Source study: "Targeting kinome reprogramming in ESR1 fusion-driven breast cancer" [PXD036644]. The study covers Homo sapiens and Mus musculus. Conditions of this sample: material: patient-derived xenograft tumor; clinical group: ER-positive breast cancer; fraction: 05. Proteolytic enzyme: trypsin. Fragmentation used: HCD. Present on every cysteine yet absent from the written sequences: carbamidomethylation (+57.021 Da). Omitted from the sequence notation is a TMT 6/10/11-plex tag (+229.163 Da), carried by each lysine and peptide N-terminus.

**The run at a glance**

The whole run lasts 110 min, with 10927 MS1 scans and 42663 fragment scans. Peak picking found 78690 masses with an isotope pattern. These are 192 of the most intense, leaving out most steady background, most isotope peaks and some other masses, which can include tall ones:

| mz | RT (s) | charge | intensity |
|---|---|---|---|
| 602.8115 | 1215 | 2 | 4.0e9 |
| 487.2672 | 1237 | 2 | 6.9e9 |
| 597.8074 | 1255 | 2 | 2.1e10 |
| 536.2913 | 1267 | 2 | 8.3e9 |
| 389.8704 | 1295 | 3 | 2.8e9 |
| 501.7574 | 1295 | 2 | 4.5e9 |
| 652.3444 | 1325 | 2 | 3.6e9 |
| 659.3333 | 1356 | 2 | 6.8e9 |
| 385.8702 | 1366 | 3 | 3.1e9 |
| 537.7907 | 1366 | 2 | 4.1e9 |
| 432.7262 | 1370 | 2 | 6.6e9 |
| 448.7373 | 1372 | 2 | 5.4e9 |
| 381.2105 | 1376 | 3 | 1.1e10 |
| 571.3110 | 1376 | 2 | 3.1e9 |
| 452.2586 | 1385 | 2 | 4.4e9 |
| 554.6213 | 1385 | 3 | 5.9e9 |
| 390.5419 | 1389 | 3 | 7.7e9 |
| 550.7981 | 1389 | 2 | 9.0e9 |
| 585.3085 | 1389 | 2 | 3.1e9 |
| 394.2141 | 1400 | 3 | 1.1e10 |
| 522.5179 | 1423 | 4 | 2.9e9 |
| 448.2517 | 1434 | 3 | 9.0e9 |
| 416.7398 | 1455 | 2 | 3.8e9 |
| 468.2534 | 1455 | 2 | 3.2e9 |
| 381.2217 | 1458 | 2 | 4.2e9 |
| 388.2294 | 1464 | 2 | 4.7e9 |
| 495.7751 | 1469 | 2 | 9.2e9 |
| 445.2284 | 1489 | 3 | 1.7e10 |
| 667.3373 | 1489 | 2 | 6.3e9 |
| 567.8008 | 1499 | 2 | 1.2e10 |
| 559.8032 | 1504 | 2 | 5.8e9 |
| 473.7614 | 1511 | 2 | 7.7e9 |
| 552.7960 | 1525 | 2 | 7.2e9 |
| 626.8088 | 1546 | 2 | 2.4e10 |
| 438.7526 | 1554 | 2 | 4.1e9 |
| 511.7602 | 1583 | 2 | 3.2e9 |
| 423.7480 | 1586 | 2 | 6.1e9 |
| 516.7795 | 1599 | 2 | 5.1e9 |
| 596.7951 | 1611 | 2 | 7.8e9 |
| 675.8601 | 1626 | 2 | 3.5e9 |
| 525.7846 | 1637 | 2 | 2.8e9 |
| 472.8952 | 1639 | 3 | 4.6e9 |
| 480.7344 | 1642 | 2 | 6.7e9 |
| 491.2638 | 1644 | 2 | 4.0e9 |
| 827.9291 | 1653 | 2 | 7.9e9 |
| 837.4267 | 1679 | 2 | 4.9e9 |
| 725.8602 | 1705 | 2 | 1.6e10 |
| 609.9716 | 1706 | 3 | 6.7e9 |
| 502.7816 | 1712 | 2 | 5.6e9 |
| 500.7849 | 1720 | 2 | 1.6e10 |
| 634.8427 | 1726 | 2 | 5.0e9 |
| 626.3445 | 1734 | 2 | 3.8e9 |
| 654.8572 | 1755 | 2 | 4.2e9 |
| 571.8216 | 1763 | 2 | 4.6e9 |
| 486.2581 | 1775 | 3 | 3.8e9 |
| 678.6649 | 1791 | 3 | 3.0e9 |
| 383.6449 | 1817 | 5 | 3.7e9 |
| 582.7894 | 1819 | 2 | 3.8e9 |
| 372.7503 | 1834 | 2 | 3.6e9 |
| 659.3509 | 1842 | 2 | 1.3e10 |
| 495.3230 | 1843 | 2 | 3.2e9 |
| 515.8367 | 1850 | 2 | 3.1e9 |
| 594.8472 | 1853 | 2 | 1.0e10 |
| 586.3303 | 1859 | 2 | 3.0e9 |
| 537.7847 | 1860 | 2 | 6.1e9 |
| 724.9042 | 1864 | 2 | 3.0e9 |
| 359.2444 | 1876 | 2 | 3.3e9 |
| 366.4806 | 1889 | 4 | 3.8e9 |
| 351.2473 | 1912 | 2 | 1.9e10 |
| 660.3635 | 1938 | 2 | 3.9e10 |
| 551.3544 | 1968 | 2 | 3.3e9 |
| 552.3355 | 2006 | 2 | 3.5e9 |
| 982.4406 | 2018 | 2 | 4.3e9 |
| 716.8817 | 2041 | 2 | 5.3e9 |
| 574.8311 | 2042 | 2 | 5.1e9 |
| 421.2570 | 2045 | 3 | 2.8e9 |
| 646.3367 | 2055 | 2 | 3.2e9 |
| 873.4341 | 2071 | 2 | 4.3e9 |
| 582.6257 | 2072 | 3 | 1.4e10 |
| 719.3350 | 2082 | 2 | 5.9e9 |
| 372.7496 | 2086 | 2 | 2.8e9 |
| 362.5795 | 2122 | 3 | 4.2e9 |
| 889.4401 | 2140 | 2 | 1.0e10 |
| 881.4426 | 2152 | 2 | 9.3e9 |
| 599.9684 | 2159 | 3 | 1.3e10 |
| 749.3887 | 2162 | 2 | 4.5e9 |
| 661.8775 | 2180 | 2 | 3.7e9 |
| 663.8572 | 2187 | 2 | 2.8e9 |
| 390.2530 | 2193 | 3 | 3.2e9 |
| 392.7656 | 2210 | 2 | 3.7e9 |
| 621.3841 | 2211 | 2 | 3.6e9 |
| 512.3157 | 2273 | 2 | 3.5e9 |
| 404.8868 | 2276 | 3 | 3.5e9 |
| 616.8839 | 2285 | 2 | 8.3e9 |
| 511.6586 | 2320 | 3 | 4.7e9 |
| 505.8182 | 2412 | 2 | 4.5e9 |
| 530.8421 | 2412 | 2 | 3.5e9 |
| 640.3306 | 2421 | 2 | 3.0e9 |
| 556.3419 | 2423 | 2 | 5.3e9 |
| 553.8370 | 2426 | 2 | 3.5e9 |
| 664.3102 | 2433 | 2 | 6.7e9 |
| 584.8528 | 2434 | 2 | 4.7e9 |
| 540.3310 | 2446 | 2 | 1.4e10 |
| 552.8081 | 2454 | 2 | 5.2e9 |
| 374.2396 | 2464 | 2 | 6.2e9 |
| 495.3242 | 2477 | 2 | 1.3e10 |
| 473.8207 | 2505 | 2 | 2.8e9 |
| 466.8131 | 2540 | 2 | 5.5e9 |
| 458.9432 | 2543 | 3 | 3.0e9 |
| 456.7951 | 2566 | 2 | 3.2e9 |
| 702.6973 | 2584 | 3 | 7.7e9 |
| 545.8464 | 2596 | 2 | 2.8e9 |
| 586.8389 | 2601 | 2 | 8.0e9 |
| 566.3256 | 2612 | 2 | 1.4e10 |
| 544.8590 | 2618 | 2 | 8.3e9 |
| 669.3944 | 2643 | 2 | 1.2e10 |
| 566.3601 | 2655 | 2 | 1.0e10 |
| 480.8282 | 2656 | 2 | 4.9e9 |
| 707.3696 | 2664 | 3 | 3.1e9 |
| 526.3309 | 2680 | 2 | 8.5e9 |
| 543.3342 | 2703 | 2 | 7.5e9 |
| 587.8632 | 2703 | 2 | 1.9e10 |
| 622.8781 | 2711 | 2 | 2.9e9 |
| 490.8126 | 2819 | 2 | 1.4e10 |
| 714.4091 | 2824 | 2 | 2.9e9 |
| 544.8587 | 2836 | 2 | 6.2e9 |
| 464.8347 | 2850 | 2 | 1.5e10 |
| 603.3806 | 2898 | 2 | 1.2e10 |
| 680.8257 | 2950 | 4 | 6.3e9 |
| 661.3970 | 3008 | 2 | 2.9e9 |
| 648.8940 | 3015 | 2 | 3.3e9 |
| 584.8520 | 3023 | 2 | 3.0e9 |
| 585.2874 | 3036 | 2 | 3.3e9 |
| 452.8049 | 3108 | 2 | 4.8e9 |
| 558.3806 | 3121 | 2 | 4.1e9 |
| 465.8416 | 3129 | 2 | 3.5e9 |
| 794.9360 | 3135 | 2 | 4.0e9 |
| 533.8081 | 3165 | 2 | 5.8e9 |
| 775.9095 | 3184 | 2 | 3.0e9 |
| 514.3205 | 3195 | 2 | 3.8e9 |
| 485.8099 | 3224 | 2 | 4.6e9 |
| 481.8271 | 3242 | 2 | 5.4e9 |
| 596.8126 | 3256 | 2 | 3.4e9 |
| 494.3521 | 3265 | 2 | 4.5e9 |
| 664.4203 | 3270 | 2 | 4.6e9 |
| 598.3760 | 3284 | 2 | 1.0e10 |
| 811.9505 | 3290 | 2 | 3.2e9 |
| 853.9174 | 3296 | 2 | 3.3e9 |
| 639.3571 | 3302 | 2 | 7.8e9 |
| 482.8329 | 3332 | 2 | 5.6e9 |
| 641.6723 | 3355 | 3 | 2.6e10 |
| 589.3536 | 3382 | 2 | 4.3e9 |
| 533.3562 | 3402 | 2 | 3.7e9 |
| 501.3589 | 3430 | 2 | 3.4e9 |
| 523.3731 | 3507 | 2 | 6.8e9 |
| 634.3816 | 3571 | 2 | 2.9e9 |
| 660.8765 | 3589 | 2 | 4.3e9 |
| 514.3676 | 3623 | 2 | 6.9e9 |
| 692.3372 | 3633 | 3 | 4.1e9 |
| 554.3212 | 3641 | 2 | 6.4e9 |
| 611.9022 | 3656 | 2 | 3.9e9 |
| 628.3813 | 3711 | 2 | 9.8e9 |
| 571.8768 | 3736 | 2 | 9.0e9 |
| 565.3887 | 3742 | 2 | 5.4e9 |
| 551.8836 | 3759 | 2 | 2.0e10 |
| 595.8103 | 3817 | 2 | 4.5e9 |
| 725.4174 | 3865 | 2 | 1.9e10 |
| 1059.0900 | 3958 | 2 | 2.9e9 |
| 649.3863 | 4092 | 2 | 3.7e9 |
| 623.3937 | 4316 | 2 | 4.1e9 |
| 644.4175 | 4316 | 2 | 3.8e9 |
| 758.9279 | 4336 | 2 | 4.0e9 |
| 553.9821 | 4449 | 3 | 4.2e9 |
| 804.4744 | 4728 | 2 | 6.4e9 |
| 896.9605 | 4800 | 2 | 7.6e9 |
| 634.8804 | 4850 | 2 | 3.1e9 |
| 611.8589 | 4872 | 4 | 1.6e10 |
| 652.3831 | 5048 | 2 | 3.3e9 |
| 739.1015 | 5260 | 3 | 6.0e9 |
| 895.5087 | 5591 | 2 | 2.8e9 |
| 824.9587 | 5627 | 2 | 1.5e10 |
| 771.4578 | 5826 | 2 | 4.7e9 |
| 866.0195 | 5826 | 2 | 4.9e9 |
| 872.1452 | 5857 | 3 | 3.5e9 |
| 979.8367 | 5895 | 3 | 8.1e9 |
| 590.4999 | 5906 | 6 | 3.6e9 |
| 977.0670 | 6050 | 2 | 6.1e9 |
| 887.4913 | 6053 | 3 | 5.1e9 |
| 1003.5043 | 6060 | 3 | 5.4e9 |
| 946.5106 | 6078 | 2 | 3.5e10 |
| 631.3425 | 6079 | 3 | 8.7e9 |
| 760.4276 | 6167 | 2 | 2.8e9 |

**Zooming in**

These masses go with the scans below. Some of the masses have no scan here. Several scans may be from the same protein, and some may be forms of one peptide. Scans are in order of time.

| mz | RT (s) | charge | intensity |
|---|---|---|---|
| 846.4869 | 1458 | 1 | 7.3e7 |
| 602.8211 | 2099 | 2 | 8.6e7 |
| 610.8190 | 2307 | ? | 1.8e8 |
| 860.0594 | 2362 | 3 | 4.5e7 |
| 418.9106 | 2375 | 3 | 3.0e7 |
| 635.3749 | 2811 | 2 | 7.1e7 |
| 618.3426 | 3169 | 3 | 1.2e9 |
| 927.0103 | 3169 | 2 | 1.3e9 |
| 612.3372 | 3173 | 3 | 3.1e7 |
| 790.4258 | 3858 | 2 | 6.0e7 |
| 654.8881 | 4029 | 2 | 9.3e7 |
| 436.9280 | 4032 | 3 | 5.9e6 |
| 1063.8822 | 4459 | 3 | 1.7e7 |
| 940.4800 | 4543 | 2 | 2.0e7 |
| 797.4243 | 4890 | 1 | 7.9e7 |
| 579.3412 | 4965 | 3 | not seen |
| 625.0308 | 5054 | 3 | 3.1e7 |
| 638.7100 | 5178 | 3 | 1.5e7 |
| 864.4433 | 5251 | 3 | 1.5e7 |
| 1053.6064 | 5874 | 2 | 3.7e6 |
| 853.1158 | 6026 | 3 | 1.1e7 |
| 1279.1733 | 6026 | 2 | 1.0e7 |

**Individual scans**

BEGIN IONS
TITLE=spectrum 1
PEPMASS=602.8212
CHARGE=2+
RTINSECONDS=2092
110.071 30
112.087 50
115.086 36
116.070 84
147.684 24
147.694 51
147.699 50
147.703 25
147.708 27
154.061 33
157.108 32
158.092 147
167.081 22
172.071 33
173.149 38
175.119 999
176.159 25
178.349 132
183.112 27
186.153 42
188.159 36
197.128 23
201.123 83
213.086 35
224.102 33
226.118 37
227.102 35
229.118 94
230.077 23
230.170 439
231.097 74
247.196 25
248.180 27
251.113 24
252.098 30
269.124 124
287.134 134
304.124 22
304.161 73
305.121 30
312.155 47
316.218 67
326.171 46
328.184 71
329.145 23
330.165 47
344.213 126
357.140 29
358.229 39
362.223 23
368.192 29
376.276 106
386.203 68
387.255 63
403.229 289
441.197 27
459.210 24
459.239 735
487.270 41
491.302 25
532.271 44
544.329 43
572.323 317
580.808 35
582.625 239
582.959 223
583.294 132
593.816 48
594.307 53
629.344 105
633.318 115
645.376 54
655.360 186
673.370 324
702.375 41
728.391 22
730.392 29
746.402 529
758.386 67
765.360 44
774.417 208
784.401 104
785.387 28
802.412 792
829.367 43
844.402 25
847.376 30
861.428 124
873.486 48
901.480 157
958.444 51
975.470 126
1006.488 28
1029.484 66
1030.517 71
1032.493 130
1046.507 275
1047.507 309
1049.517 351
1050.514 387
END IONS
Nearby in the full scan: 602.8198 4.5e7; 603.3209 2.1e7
ID: NDLTEVER
ID confidence: 0.99
Lower-ranked matches: nothing close
Protein: Proteasome activator complex subunit 4 (PSME4, Q14997)
Identified fragments: 175.119: y(1); 802.412: b(5); 459.239: b(2); 746.402: y(6); 230.170: tag ion; 673.370: b(4); 572.323: b(3); 403.229: y(3); 774.417: a(5); 655.360: b(4)-H2O; 901.480: b(6); 158.092: y(1)-NH3; 287.134: y(2)-NH3; 344.213: b(1); 861.428: y(7); 633.318: y(5); 784.401: b(5)-H2O; 229.118: internal DL; 201.123: internal DL-CO; 231.097: internal TE; 304.161: y(2); 1030.517: b(7); 386.203: y(3)-NH3; 316.218: a(1); 645.376: a(4); 594.307: p-NH3^2; 112.087: imm. R-NH3; 593.816: p-H2O^2; 873.486: a(6); 312.155: internal DLT-H2O; 330.165: internal DLT; 532.271: y(4); 544.329: a(3); 213.086: internal TE-H2O; 157.108: y(1)-H2O; 785.387: b(5)-NH3; 844.402: y(7)-NH3; 459.210: internal DLTE; 728.391: y(6)-H2O

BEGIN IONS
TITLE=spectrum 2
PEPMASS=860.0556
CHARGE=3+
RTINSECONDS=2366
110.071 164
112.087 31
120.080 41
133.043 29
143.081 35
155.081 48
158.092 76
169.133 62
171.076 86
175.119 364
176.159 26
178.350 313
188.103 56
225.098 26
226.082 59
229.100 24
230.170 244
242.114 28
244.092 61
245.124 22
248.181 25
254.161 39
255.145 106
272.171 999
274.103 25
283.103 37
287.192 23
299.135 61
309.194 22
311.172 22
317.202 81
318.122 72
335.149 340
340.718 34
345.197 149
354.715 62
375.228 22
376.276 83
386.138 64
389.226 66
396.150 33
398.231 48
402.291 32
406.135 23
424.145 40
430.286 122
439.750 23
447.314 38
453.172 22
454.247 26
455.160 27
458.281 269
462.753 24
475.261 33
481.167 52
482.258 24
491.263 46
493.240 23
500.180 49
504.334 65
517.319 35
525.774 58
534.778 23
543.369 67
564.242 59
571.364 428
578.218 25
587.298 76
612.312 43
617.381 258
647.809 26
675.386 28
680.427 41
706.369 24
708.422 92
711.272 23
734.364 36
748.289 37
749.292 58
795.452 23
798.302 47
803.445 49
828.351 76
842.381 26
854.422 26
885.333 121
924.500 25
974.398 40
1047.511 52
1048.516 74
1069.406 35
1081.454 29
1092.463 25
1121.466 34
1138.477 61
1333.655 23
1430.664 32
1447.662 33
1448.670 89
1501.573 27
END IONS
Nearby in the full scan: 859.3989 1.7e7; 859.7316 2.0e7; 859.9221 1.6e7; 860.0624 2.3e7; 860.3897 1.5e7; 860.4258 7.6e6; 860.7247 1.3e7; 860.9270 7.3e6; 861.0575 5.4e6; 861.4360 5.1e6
ID: DLLHSEGSENEGPVSSSSSDCR
ID confidence: 0.99
Lower-ranked matches: nothing close
Protein: Serine/threonine-protein phosphatase 4 regulatory subunit 2 (PPP4R2, Q9NY27)
Identified fragments: 571.364: b(3); 175.119: y(1); 335.149: y(2); 458.281: b(2); 230.170: tag ion; 110.071: imm. H; 345.197: b(1); 430.286: a(2); 885.333: y(8); 708.422: b(4); 317.202: a(1); 158.092: y(1)-NH3; 318.122: y(2)-NH3; 543.369: a(3); 389.226: b(5)-H2O^2; 354.715: b(4)^2; 1138.477: y(11); 525.774: b(8)-H2O^2; 398.231: b(5)^2; 798.302: y(7); 491.263: b(7)^2; 680.427: a(4); 112.087: imm. R-NH3; 1081.454: y(10); 133.043: imm. C(cam); 647.809: b(10)-NH3^2; 274.103: internal SEG; 924.500: b(6); 462.753: b(6)^2; 482.258: b(7)-H2O^2; 711.272: y(6); 795.452: b(5); 534.778: b(8)^2

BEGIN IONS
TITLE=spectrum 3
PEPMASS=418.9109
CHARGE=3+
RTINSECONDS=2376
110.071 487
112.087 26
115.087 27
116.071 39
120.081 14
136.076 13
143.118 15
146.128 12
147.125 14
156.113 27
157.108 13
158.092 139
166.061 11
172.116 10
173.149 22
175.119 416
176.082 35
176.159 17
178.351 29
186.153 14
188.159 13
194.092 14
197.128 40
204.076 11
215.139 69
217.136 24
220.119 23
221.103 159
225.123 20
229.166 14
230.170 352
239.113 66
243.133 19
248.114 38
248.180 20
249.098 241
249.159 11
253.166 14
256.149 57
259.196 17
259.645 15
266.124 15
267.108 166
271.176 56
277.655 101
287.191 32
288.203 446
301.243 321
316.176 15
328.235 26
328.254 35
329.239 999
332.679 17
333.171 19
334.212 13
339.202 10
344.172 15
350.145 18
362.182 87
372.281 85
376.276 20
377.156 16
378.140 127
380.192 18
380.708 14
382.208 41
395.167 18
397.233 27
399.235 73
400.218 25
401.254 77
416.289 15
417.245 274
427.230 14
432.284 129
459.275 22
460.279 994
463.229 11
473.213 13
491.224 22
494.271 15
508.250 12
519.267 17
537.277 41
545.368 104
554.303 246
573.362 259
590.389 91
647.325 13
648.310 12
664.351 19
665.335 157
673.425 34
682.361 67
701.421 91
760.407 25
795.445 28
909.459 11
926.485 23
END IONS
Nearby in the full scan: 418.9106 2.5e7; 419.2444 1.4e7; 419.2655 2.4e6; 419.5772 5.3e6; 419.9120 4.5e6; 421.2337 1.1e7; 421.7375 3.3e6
ID: VMLQHELR
ID confidence: 0.99
Lower-ranked matches: nothing close
Protein: Proteasome activator complex subunit 4 (PSME4, Q14997)
Identified fragments: 329.239: b(1); 460.279: b(2); 110.071: imm. H; 288.203: y(2); 175.119: y(1); 230.170: tag ion; 301.243: a(1); 417.245: y(3); 573.362: b(3); 554.303: y(4); 249.098: internal HE-H2O; 267.108: internal HE; 665.335: y(5)-NH3; 158.092: y(1)-NH3; 432.284: a(2); 545.368: a(3); 277.655: y(4)^2; 701.421: b(4); 362.182: internal HEL-H2O; 399.235: y(3)-H2O; 215.139: internal EL-CO; 682.361: y(5); 239.113: internal HE-CO; 271.176: y(2)-NH3; 537.277: y(4)-NH3; 673.425: a(4); 795.445: y(6); 112.087: imm. R-NH3; 400.218: y(3)-NH3; 926.485: y(7); 225.123: internal EL-H2O; 664.351: y(5)-H2O; 243.133: internal EL; 333.171: y(5)-NH3^2; 380.192: internal HEL; 395.167: internal QHE; 332.679: y(5)-H2O^2; 377.156: internal QHE-H2O; 266.124: internal QH; 157.108: y(1)-H2O; 508.250: internal LQHE; 909.459: y(7)-NH3

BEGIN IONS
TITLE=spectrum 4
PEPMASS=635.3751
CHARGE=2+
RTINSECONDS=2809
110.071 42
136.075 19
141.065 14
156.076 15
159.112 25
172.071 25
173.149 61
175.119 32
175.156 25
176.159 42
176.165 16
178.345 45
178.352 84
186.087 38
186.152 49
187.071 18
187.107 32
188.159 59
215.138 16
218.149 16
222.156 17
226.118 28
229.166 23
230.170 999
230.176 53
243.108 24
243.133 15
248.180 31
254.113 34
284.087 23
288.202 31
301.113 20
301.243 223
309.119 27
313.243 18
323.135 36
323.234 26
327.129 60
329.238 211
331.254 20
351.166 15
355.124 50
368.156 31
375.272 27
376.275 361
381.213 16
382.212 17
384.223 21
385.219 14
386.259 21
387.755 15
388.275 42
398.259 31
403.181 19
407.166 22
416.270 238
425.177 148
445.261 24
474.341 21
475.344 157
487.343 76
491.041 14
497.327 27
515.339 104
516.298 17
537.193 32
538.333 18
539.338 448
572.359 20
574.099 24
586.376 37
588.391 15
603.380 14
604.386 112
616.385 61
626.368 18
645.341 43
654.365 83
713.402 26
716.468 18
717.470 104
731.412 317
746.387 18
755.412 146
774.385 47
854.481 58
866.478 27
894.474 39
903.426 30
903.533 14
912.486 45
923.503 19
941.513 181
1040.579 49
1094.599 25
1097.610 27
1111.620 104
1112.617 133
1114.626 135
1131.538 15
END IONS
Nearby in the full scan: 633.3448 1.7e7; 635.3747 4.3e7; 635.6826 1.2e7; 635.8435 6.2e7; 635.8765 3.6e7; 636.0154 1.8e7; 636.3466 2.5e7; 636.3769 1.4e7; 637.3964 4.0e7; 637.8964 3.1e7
ID: VSVTDYK
ID confidence: 0.99
Lower-ranked matches: nothing close
Protein: Adenylyltransferase and sulfurtransferase MOCS3 (MOCS3, O95396)
Identified fragments: 230.170: tag ion; 539.338: y(2); 376.275: y(1); 731.412: b(5); 416.270: b(2); 301.243: a(1); 329.238: b(1); 941.513: y(6); 755.412: y(4); 515.339: b(3); 654.365: y(3); 487.343: a(3); 616.385: b(4); 854.481: y(5); 388.275: a(2); 894.474: b(6); 187.107: internal SV; 398.259: b(2)-H2O; 497.327: b(3)-H2O; 866.478: a(6); 713.402: b(5)-H2O; 159.112: internal SV-CO; 923.503: y(6)-H2O; 136.075: imm. Y; 403.181: internal SVTD; 626.368: p-H2O^2; 588.391: a(4)
Looks chimeric with: SQAEEEIDEIRK (3+), giving 445.261: b(2); 516.298: b(3); 645.341: b(4); 774.385: b(5); 903.426: b(6); 1131.538: b(8)

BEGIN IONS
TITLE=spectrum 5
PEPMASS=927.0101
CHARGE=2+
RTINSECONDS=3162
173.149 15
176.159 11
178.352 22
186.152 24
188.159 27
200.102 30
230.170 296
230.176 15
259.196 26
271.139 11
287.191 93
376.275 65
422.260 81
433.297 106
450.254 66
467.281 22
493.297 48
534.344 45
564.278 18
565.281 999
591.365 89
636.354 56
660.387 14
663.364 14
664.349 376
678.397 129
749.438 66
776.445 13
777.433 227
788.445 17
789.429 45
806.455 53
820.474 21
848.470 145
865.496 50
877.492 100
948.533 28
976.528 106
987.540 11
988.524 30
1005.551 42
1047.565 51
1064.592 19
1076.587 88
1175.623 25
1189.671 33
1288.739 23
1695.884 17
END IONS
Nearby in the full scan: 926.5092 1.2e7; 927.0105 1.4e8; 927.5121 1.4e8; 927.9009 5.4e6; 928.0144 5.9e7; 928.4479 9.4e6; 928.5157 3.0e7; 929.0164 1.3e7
ID: GYDVIAQAQSGTGK
ID confidence: 0.99
Lower-ranked matches: nothing close
Protein: Eukaryotic initiation factor 4A-I (EIF4A1, P60842) (or a close relative)
Identified fragments: 565.281: b(3); 664.349: b(4); 230.170: tag ion; 777.433: b(5); 848.470: b(6); 678.397: y(5); 433.297: y(2); 976.528: b(7); 877.492: y(7); 287.191: b(1); 591.365: y(4); 1076.587: y(9); 422.260: a(2); 749.438: a(5); 450.254: b(2); 376.275: y(1); 636.354: y(11)-NH3^2; 806.455: y(6); 1047.565: b(8); 534.344: y(3); 789.429: y(6)-NH3; 1005.551: y(8); 1189.671: y(10); 200.102: internal AQ; 988.524: y(8)-NH3; 948.533: a(7); 259.196: a(1); 1175.623: b(9); 1288.739: y(11); 820.474: a(6); 788.445: y(6)-H2O; 660.387: y(5)-H2O; 271.139: internal AQA; 987.540: y(8)-H2O

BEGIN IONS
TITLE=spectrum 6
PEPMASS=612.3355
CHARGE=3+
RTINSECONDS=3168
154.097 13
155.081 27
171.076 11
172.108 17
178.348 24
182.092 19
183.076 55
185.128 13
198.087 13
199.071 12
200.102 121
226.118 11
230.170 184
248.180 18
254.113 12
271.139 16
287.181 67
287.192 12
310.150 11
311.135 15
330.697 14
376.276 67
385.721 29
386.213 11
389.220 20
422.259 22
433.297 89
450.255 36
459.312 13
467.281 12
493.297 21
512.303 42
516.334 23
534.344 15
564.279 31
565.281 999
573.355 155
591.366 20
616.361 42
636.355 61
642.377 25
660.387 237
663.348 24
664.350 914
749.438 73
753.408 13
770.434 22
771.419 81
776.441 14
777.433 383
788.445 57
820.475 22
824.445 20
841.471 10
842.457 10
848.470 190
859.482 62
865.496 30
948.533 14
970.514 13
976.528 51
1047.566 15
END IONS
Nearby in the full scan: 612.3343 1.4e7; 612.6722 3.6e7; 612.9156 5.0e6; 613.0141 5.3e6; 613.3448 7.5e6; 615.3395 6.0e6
ID: unidentified

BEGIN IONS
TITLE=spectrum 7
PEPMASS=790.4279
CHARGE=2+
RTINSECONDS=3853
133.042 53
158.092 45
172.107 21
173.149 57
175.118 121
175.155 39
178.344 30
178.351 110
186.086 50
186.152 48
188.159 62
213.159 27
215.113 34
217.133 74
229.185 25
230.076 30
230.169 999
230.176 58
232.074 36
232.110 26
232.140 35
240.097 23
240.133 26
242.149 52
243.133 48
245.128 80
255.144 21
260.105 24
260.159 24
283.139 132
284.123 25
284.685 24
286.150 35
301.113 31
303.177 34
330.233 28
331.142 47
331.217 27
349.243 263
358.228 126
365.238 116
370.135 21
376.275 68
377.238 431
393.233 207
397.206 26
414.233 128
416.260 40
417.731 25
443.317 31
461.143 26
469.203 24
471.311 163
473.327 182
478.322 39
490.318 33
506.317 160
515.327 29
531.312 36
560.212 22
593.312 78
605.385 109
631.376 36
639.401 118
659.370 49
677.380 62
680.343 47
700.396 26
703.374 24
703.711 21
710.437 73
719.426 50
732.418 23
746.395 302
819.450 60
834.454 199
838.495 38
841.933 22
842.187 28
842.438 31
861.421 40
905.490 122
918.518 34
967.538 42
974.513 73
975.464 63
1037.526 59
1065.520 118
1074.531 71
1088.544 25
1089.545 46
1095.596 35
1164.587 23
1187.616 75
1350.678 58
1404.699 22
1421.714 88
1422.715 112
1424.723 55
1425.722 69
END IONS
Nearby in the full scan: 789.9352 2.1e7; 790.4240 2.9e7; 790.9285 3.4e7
ID: YLVNDACVLAGR
ID confidence: 0.99
Lower-ranked matches: nothing close
Protein: Adenylyltransferase and sulfurtransferase MOCS3 (MOCS3, O95396)
Identified fragments: 230.169: tag ion; 746.395: y(7); 393.233: b(1); 834.454: b(5); 506.317: b(2); 905.490: b(6); 175.118: y(1); 1065.520: b(7); 365.238: a(1); 605.385: b(3); 1187.616: y(11); 1074.531: y(10); 975.464: y(9); 1037.526: a(7); 133.042: imm. C(cam); 242.149: internal LAG; 719.426: b(4); 331.142: internal ACV; 158.092: y(1)-NH3; 416.260: y(4); 861.421: y(8); 478.322: a(2); 286.150: y(3)-NH3; 232.140: y(2); 215.113: y(2)-NH3; 303.177: y(3); 301.113: internal NDA; 515.327: y(5); 461.143: internal NDAC; 1164.587: b(8)

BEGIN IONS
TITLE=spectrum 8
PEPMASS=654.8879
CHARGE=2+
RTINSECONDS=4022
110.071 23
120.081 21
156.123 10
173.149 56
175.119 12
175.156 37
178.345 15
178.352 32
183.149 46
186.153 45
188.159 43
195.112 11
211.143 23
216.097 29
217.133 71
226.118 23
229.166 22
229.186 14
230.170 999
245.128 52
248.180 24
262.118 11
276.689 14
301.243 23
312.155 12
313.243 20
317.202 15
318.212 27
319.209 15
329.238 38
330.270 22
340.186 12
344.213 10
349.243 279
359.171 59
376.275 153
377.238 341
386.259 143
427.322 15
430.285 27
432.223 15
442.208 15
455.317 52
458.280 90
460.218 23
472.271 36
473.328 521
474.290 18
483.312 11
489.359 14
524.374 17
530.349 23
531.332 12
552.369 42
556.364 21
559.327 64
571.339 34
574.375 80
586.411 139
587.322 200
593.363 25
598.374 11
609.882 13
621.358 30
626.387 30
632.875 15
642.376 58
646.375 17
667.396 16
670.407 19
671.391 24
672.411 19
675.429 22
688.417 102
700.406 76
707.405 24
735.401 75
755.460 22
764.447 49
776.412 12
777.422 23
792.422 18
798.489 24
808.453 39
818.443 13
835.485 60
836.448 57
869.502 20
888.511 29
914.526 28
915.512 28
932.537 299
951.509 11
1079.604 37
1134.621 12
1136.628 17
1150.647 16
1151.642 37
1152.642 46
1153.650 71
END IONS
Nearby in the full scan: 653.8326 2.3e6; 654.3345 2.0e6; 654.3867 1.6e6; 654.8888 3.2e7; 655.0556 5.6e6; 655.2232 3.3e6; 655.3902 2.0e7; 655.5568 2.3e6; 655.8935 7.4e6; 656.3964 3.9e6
ID: FPFNTPK
ID confidence: 0.99
Lower-ranked matches: nothing close
Protein: Asparagine synthetase [glutamine-hydrolyzing] (ASNS, P08243)
Identified fragments: 230.170: tag ion; 473.328: y(2); 377.238: b(1); 932.537: y(6); 349.243: a(1); 376.275: y(1); 688.417: y(4); 574.375: y(3); 735.401: b(4); 835.485: y(5); 359.171: internal PFN; 836.448: b(5); 455.317: y(2)-H2O; 808.453: a(5); 621.358: b(3); 915.512: y(6)-NH3; 914.526: y(6)-H2O; 593.363: a(3); 671.391: y(4)-NH3; 707.405: a(4); 460.218: internal PFNT; 556.364: y(3)-H2O; 120.081: imm. F; 670.407: y(4)-H2O; 474.290: b(2); 646.375: p-NH3^2; 818.443: b(5)-H2O

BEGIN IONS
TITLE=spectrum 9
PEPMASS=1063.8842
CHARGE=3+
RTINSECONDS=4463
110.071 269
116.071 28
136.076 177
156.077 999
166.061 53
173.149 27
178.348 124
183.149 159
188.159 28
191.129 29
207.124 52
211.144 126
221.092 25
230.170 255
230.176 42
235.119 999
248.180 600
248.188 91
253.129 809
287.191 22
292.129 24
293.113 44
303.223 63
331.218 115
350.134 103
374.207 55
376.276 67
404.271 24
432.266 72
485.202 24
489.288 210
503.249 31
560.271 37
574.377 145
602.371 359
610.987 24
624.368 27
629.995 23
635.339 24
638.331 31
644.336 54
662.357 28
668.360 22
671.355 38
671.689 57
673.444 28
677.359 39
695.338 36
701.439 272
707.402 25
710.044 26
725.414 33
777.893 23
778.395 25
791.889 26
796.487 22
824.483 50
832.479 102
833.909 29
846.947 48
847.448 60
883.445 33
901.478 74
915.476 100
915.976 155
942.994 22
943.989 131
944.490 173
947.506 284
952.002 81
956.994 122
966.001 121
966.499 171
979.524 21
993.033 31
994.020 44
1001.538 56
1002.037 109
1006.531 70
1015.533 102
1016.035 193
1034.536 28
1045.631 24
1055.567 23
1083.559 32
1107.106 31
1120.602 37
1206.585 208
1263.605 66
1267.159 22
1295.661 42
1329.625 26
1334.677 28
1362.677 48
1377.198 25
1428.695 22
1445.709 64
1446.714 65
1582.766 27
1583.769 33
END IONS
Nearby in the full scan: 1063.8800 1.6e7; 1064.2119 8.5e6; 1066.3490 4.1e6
ID: no confident match

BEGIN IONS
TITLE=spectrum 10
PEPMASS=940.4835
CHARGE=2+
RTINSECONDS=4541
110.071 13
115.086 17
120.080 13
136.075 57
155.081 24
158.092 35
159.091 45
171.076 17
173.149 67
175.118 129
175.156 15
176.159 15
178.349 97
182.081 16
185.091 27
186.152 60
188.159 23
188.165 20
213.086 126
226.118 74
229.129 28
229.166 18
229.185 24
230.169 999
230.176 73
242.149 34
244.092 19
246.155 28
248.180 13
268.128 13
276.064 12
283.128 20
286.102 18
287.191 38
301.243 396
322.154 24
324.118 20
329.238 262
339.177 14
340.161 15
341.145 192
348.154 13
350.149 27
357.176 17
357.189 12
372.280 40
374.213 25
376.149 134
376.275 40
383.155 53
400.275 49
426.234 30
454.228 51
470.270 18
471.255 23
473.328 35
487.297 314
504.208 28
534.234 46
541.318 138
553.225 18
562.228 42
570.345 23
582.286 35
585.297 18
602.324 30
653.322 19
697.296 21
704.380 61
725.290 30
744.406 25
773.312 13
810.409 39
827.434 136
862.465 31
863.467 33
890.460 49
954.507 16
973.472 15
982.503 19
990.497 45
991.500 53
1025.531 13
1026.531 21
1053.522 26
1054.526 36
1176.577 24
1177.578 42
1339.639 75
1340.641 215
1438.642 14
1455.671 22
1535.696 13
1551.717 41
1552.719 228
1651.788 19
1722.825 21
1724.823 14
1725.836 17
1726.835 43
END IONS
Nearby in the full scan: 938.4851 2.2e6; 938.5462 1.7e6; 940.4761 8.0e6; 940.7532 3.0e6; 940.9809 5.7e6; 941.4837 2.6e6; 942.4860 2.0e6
ID: VPDYWYPQDLQAR
ID confidence: 0.99
Lower-ranked matches: nothing close
Protein: Glutathione S-transferase theta-1 (GSTT1, P30711)
Identified fragments: 230.169: tag ion; 301.243: a(1); 487.297: y(4); 329.238: b(1); 341.145: internal PQD; 541.318: b(3); 827.434: y(7); 376.149: internal PDY; 175.118: y(1); 1339.639: y(10); 704.380: b(4); 136.075: imm. Y; 991.500: y(8) M+1; 454.228: internal PQDL; 890.460: b(5); 159.091: imm. W; 990.497: y(8); 562.228: internal PDYW; 1551.717: y(12); 810.409: y(7)-NH3; 158.092: y(1)-NH3; 582.286: internal PQDLQ; 863.467: a(5) M+1; 862.465: a(5); 725.290: internal PDYWY; 602.324: y(5); 229.129: y(2)-NH3; 504.208: internal YPQD; 246.155: y(2); 1053.522: b(6); 374.213: y(3); 1176.577: y(9); 653.322: internal PQDLQA; 585.297: y(5)-NH3; 470.270: y(4)-NH3; 357.176: internal QDL; 973.472: y(8)-NH3; 1025.531: a(6); 357.189: y(3)-NH3

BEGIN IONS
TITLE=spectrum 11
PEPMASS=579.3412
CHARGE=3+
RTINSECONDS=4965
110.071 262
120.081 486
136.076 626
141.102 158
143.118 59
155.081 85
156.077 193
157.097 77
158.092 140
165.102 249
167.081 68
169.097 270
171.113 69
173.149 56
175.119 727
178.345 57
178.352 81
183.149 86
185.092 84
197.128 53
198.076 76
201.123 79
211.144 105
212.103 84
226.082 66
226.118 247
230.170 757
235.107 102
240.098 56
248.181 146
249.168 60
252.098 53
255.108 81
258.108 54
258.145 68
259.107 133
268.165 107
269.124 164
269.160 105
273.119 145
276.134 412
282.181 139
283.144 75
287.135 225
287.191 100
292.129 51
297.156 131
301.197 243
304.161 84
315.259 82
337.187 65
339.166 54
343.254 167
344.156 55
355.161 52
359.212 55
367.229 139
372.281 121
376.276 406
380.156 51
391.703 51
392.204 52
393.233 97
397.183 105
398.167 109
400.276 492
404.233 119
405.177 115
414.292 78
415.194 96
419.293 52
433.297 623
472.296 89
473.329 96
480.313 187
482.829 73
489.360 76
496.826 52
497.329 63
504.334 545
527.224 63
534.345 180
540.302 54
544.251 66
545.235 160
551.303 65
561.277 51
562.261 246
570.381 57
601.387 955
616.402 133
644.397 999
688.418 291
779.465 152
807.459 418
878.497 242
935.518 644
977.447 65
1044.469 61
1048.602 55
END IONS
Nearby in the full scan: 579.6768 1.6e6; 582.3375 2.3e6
ID: GLPFYAGLSPAGK
ID confidence: 0.99
Lower-ranked matches: nothing close
Protein: MAX gene-associated protein (MGA, Q8IWI9)
Identified fragments: 644.397: b(4); 601.387: y(4); 230.170: tag ion; 935.518: b(7); 136.076: imm. Y; 433.297: y(2); 504.334: y(3); 400.276: b(2); 120.081: imm. F; 807.459: b(5); 376.276: y(1); 688.418: y(5); 169.097: internal PA; 226.118: internal PAG; 301.197: y(4)^2; 878.497: b(6); 141.102: internal PA-CO; 779.465: a(5); 616.402: a(4); 372.281: a(2); 211.144: internal LP; 235.107: internal YA; 287.191: b(1); 183.149: internal LP-CO; 185.092: internal SP; 201.123: internal LS; 157.097: internal SP-CO; 171.113: internal GL; 167.081: internal SP-H2O; 258.145: internal GLS; 497.329: b(3); 143.118: internal GL-CO; 1048.602: b(8); 292.129: internal YAG

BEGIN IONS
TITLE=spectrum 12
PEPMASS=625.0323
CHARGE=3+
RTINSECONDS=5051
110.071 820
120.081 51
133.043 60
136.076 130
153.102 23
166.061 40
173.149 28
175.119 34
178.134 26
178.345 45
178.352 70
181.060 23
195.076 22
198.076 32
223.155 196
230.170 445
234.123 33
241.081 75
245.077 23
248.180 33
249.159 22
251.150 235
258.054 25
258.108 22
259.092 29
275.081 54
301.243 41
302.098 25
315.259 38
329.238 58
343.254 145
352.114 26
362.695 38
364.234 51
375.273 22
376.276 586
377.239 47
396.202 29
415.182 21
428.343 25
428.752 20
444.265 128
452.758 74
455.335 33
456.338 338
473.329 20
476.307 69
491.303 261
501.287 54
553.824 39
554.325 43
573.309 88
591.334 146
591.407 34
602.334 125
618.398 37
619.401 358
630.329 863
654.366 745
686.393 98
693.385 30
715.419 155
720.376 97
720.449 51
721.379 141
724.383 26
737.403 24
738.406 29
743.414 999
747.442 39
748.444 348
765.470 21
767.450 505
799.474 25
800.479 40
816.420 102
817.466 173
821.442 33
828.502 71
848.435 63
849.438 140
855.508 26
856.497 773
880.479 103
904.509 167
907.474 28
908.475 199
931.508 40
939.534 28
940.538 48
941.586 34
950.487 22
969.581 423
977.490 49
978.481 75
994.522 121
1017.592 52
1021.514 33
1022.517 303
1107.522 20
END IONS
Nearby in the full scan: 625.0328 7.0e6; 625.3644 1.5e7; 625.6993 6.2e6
ID: VDGEIILHLYDK
ID confidence: 0.99
Lower-ranked matches: nothing close
Protein: Asparagine synthetase [glutamine-hydrolyzing] (ASNS, P08243)
Identified fragments: 743.414: b(5); 630.329: b(4); 110.071: imm. H; 856.497: b(6); 654.366: y(3); 376.276: y(1); 767.450: y(4); 230.170: tag ion; 969.581: b(7); 491.303: y(2); 251.150: internal LH; 223.155: internal LH-CO; 904.509: y(5); 715.419: y(10)^2; 136.076: imm. Y; 444.265: b(2); 602.334: a(4); 452.758: y(5)^2; 828.502: a(6); 329.238: b(1); 501.287: b(3); 1017.592: y(6); 364.234: internal ILH; 554.325: b(8)^2 M+1; 301.243: a(1); 553.824: b(8)^2; 941.586: a(7); 302.098: internal DGE; 415.182: internal DGEI

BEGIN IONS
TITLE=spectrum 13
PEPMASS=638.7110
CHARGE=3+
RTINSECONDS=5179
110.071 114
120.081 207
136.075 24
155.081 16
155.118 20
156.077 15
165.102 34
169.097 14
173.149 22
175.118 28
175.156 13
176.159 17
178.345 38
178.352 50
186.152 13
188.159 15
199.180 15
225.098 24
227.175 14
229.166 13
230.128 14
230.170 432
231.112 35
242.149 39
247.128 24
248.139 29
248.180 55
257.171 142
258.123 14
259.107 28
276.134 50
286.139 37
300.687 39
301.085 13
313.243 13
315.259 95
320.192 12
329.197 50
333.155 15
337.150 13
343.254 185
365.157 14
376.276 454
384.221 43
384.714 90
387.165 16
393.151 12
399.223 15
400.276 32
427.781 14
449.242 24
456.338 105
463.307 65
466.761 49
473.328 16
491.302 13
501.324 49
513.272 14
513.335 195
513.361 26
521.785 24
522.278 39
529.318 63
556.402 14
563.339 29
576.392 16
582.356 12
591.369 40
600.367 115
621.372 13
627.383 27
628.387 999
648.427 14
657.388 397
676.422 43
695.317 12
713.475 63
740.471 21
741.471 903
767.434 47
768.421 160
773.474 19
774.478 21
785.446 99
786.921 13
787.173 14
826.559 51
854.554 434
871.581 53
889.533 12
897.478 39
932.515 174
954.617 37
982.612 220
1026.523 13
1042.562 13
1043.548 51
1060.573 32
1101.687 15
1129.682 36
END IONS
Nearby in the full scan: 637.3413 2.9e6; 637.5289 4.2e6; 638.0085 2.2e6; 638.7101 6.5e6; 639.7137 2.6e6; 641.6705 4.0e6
ID: IIGDLLQFQGSHK
ID confidence: 0.99
Lower-ranked matches: nothing close
Protein: Proteasome activator complex subunit 4 (PSME4, Q14997)
Identified fragments: 628.387: b(4); 741.471: b(5); 376.276: y(1); 854.554: b(6); 230.170: tag ion; 657.388: y(4); 982.612: b(7); 120.081: imm. F; 513.335: y(2); 343.254: b(1); 932.515: y(6); 768.421: y(5)-NH3; 257.171: y(2)^2; 600.367: y(3); 110.071: imm. H; 456.338: b(2); 785.446: y(5); 315.259: a(1); 384.714: y(5)-NH3^2; 713.475: a(5); 1043.548: y(7)-NH3; 826.559: a(6); 329.197: y(4)^2; 276.134: internal QF; 466.761: y(6)^2; 767.434: y(5)-H2O; 384.221: y(5)-H2O^2; 242.149: internal LQ; 300.687: y(3)^2; 522.278: y(7)-NH3^2; 286.139: internal IGD; 954.617: a(7); 1129.682: b(8); 1060.573: y(7); 248.139: internal QF-CO; 513.361: b(3); 225.098: internal SH; 521.785: y(7)-H2O^2; 399.223: internal IGDL; 333.155: internal FQG; 1101.687: a(8); 199.180: internal LL-CO; 227.175: internal LL; 1042.562: y(7)-H2O; 320.192: y(4)-H2O^2; 582.356: y(3)-H2O

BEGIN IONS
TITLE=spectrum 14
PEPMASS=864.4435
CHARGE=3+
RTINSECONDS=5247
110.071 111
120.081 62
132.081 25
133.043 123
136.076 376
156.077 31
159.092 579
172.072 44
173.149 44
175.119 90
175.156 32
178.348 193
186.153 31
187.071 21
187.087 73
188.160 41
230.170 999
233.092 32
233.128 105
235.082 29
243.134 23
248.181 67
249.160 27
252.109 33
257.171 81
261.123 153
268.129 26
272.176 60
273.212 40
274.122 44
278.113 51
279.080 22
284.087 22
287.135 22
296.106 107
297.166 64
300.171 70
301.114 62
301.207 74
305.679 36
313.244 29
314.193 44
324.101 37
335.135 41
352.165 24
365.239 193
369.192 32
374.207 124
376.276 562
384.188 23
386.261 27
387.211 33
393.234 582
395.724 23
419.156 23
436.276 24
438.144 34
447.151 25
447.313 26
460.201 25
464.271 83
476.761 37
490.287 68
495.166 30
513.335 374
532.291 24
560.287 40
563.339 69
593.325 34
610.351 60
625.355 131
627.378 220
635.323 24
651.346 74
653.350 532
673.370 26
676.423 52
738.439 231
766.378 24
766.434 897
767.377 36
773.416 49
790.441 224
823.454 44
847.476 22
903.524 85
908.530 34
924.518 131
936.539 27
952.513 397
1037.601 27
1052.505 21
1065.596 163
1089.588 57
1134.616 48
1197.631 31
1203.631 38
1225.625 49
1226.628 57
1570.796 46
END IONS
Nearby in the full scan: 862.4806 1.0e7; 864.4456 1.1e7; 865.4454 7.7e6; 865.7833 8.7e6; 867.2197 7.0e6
ID: YPYLWLCYNGEIYNHK
ID confidence: 0.99
Lower-ranked matches: nothing close
Protein: Asparagine synthetase [glutamine-hydrolyzing] (ASNS, P08243)
Identified fragments: 230.170: tag ion; 766.434: b(4); 393.234: b(1); 159.092: imm. W; 376.276: y(1); 653.350: b(3); 952.513: b(5); 136.076: imm. Y; 513.335: y(2); 738.439: a(4); 790.441: y(4); 627.378: y(3); 365.239: a(1); 1065.596: b(6); 261.123: internal PY; 924.518: a(5); 625.355: a(3); 374.207: internal PYL; 133.043: imm. C(cam); 110.071: imm. H; 296.106: internal CY-CO; 233.128: internal PY-CO; 903.524: y(5); 257.171: y(2)^2; 300.171: internal LW; 490.287: b(2); 301.114: internal NGE; 272.176: internal LW-CO; 610.351: y(3)-NH3; 1226.628: b(7) M+1; 1089.588: y(7); 278.113: internal YN; 1225.625: b(7); 773.416: y(4)-NH3; 172.072: internal NG; 274.122: internal LC; 314.193: y(3)^2; 335.135: internal YNG; 560.287: internal PYLW; 1203.631: y(8); 324.101: internal CY; 305.679: y(3)-NH3^2; 438.144: internal CYN; 387.211: y(4)-NH3^2; 252.109: internal NH; 1197.631: a(7); 495.166: internal CYNG; 1037.601: a(6); 673.370: internal PYLWL; 460.201: internal WLC; 243.134: internal EI; 395.724: y(4)^2; 187.071: internal GE

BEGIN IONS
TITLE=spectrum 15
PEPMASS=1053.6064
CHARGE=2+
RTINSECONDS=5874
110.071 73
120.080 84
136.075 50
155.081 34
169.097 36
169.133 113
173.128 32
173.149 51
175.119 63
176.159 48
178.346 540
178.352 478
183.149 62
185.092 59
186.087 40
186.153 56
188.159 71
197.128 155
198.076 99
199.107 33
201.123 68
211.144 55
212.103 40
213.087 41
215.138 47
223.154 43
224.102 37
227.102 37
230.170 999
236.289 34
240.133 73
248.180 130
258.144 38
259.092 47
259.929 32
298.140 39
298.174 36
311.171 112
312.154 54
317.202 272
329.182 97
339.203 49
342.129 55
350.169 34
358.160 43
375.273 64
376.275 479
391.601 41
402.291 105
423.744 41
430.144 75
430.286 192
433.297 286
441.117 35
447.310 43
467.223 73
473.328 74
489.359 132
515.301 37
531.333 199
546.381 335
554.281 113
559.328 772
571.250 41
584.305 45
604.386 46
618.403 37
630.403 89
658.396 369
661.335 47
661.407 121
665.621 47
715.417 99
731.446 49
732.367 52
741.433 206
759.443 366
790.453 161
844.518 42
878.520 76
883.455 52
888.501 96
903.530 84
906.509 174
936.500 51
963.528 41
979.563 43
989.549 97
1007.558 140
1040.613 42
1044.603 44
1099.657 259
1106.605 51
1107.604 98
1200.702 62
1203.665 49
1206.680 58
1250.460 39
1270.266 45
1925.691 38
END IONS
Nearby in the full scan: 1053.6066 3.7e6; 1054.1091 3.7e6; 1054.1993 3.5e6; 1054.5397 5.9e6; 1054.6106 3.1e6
ID: SLEVTFTPVIEDIGK
ID confidence: 0.99
Lower-ranked matches: nothing close
Protein: Vascular cell adhesion protein 1 (VCAM1, P19320)
Identified fragments: 230.170: tag ion; 559.328: b(3); 376.275: y(1); 658.396: b(4); 759.443: b(5); 546.381: y(3); 433.297: y(2); 317.202: b(1); 1099.657: y(8); 741.433: b(5)-H2O; 531.333: a(3); 430.286: b(2); 906.509: b(6); 790.453: y(5); 197.128: internal PV; 1007.558: b(7); 661.407: y(4); 169.133: internal PV-CO; 554.281: internal PVIED; 402.291: a(2); 989.549: b(7)-H2O; 888.501: b(6)-H2O; 630.403: a(4); 120.080: imm. F; 903.530: y(6); 878.520: a(6); 201.123: internal VT; 1200.702: y(9); 731.446: a(5); 1044.603: p-H2O^2; 979.563: a(7); 358.160: internal IED; 298.174: internal TPV; 350.169: internal TFT; 199.107: internal TP; 173.128: internal VT-CO

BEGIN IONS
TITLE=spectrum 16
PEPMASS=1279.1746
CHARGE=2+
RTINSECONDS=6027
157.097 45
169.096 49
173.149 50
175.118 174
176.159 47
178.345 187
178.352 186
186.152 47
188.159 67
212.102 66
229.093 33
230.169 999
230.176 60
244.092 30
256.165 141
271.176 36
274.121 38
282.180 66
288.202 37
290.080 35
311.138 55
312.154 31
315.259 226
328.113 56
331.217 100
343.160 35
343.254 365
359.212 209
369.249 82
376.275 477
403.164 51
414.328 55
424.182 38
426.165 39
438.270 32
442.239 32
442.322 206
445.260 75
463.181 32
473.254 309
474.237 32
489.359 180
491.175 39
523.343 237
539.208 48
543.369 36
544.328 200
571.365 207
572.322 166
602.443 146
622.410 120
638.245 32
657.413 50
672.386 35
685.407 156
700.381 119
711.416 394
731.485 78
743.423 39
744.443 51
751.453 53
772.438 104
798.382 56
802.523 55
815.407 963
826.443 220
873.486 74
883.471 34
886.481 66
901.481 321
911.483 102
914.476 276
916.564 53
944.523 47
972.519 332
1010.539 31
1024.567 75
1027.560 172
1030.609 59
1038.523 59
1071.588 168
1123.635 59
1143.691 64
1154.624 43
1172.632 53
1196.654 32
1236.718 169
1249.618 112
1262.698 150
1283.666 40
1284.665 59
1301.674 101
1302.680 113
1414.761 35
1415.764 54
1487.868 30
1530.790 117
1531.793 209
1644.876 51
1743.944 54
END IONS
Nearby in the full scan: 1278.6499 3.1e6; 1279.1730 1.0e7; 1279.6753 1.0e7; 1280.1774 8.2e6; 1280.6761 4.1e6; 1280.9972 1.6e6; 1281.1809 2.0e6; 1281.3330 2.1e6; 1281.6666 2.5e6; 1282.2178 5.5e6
ID: ENVQDVLPALPNPDDYFLLR
ID confidence: 0.99
Lower-ranked matches: nothing close
Protein: SEC14-like protein 2 (SEC14L2, O76054) (or a close relative)
Identified fragments: 230.169: tag ion; 815.407: b(5); 711.416: y(5); 473.254: b(2); 914.476: b(6); 826.443: y(6); 359.212: b(1); 1531.793: y(13) M+1; 544.328: a(3); 175.118: y(1); 1027.560: b(7); 572.322: b(3); 700.381: b(4); 1530.790: y(13); 1249.618: y(10); 331.217: a(1); 445.260: a(2); 282.180: internal LPA; 886.481: a(6); 1038.523: y(8); 798.382: b(5)-NH3; 328.113: internal PDD; 539.208: internal PNPDD; 426.165: internal DYF; 491.175: internal PDDY; 424.182: internal PNPD; 288.202: y(2); 271.176: y(2)-NH3; 672.386: a(4); 343.160: internal VQD; 638.245: internal PDDYF; 1010.539: b(7)-NH3
Looks chimeric with: IVENSEAVTEILNNAELLK (2+), giving 376.275: y(1); 442.322: b(2); 489.359: y(2); 571.365: b(3); 602.443: y(3); 685.407: b(4); 731.485: y(4); 772.438: b(5); 802.523: y(5); 901.481: b(6); 916.564: y(6); 972.519: b(7); 1030.609: y(7); 1071.588: b(8); 1143.691: y(8); 1172.632: b(9); 1301.674: b(10); 1414.761: b(11)

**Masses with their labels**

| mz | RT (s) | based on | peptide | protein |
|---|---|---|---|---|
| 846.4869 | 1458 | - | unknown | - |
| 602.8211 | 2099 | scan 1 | NDLTEVER | PSME4 |
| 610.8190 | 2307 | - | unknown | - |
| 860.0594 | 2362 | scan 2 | DLLHSEGSENEGPVSSSSSDCR | PPP4R2 |
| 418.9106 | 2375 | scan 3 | VMLQHELR | PSME4 |
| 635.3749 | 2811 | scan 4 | VSVTDYK | MOCS3 |
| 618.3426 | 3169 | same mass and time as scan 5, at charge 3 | GYDVIAQAQSGTGK | EIF4A1 (or a close relative) |
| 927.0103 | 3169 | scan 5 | GYDVIAQAQSGTGK | EIF4A1 (or a close relative) |
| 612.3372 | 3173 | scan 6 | unknown | - |
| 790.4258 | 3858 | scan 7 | YLVNDACVLAGR | MOCS3 |
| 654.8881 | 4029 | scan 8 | FPFNTPK | ASNS |
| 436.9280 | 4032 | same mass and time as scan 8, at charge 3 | FPFNTPK | ASNS |
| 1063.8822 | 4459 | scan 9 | unknown | - |
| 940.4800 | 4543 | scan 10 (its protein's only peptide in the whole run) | VPDYWYPQDLQAR | GSTT1 (rests on one peptide) |
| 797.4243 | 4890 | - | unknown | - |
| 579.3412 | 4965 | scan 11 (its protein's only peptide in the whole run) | GLPFYAGLSPAGK | MGA (rests on one peptide) |
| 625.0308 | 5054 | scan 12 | VDGEIILHLYDK | ASNS |
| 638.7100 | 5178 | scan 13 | IIGDLLQFQGSHK | PSME4 |
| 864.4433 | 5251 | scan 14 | YPYLWLCYNGEIYNHK | ASNS |
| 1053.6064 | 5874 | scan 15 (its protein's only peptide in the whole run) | SLEVTFTPVIEDIGK | VCAM1 (rests on one peptide) |
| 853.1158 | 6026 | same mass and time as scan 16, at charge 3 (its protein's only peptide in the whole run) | ENVQDVLPALPNPDDYFLLR | SEC14L2 (or a close relative) (rests on one peptide) |
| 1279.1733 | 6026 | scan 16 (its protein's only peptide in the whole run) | ENVQDVLPALPNPDDYFLLR | SEC14L2 (or a close relative) (rests on one peptide) |

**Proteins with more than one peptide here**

- Scans 1, 3 and 13: 3 peptides of Proteasome activator complex subunit 4 (PSME4, Q14997). These scans cover residues 527-534, 896-908 and 944-951 of its 1843 residues.
- Scans 4 and 7: 2 peptides of Adenylyltransferase and sulfurtransferase MOCS3 (MOCS3, O95396). These scans cover residues 187-198 and 336-342 of its 460 residues.
- Scans 8, 12 and 14: 3 peptides of Asparagine synthetase [glutamine-hydrolyzing] (ASNS, P08243). These scans cover residues 67-82, 96-107 and 505-511 of its 561 residues.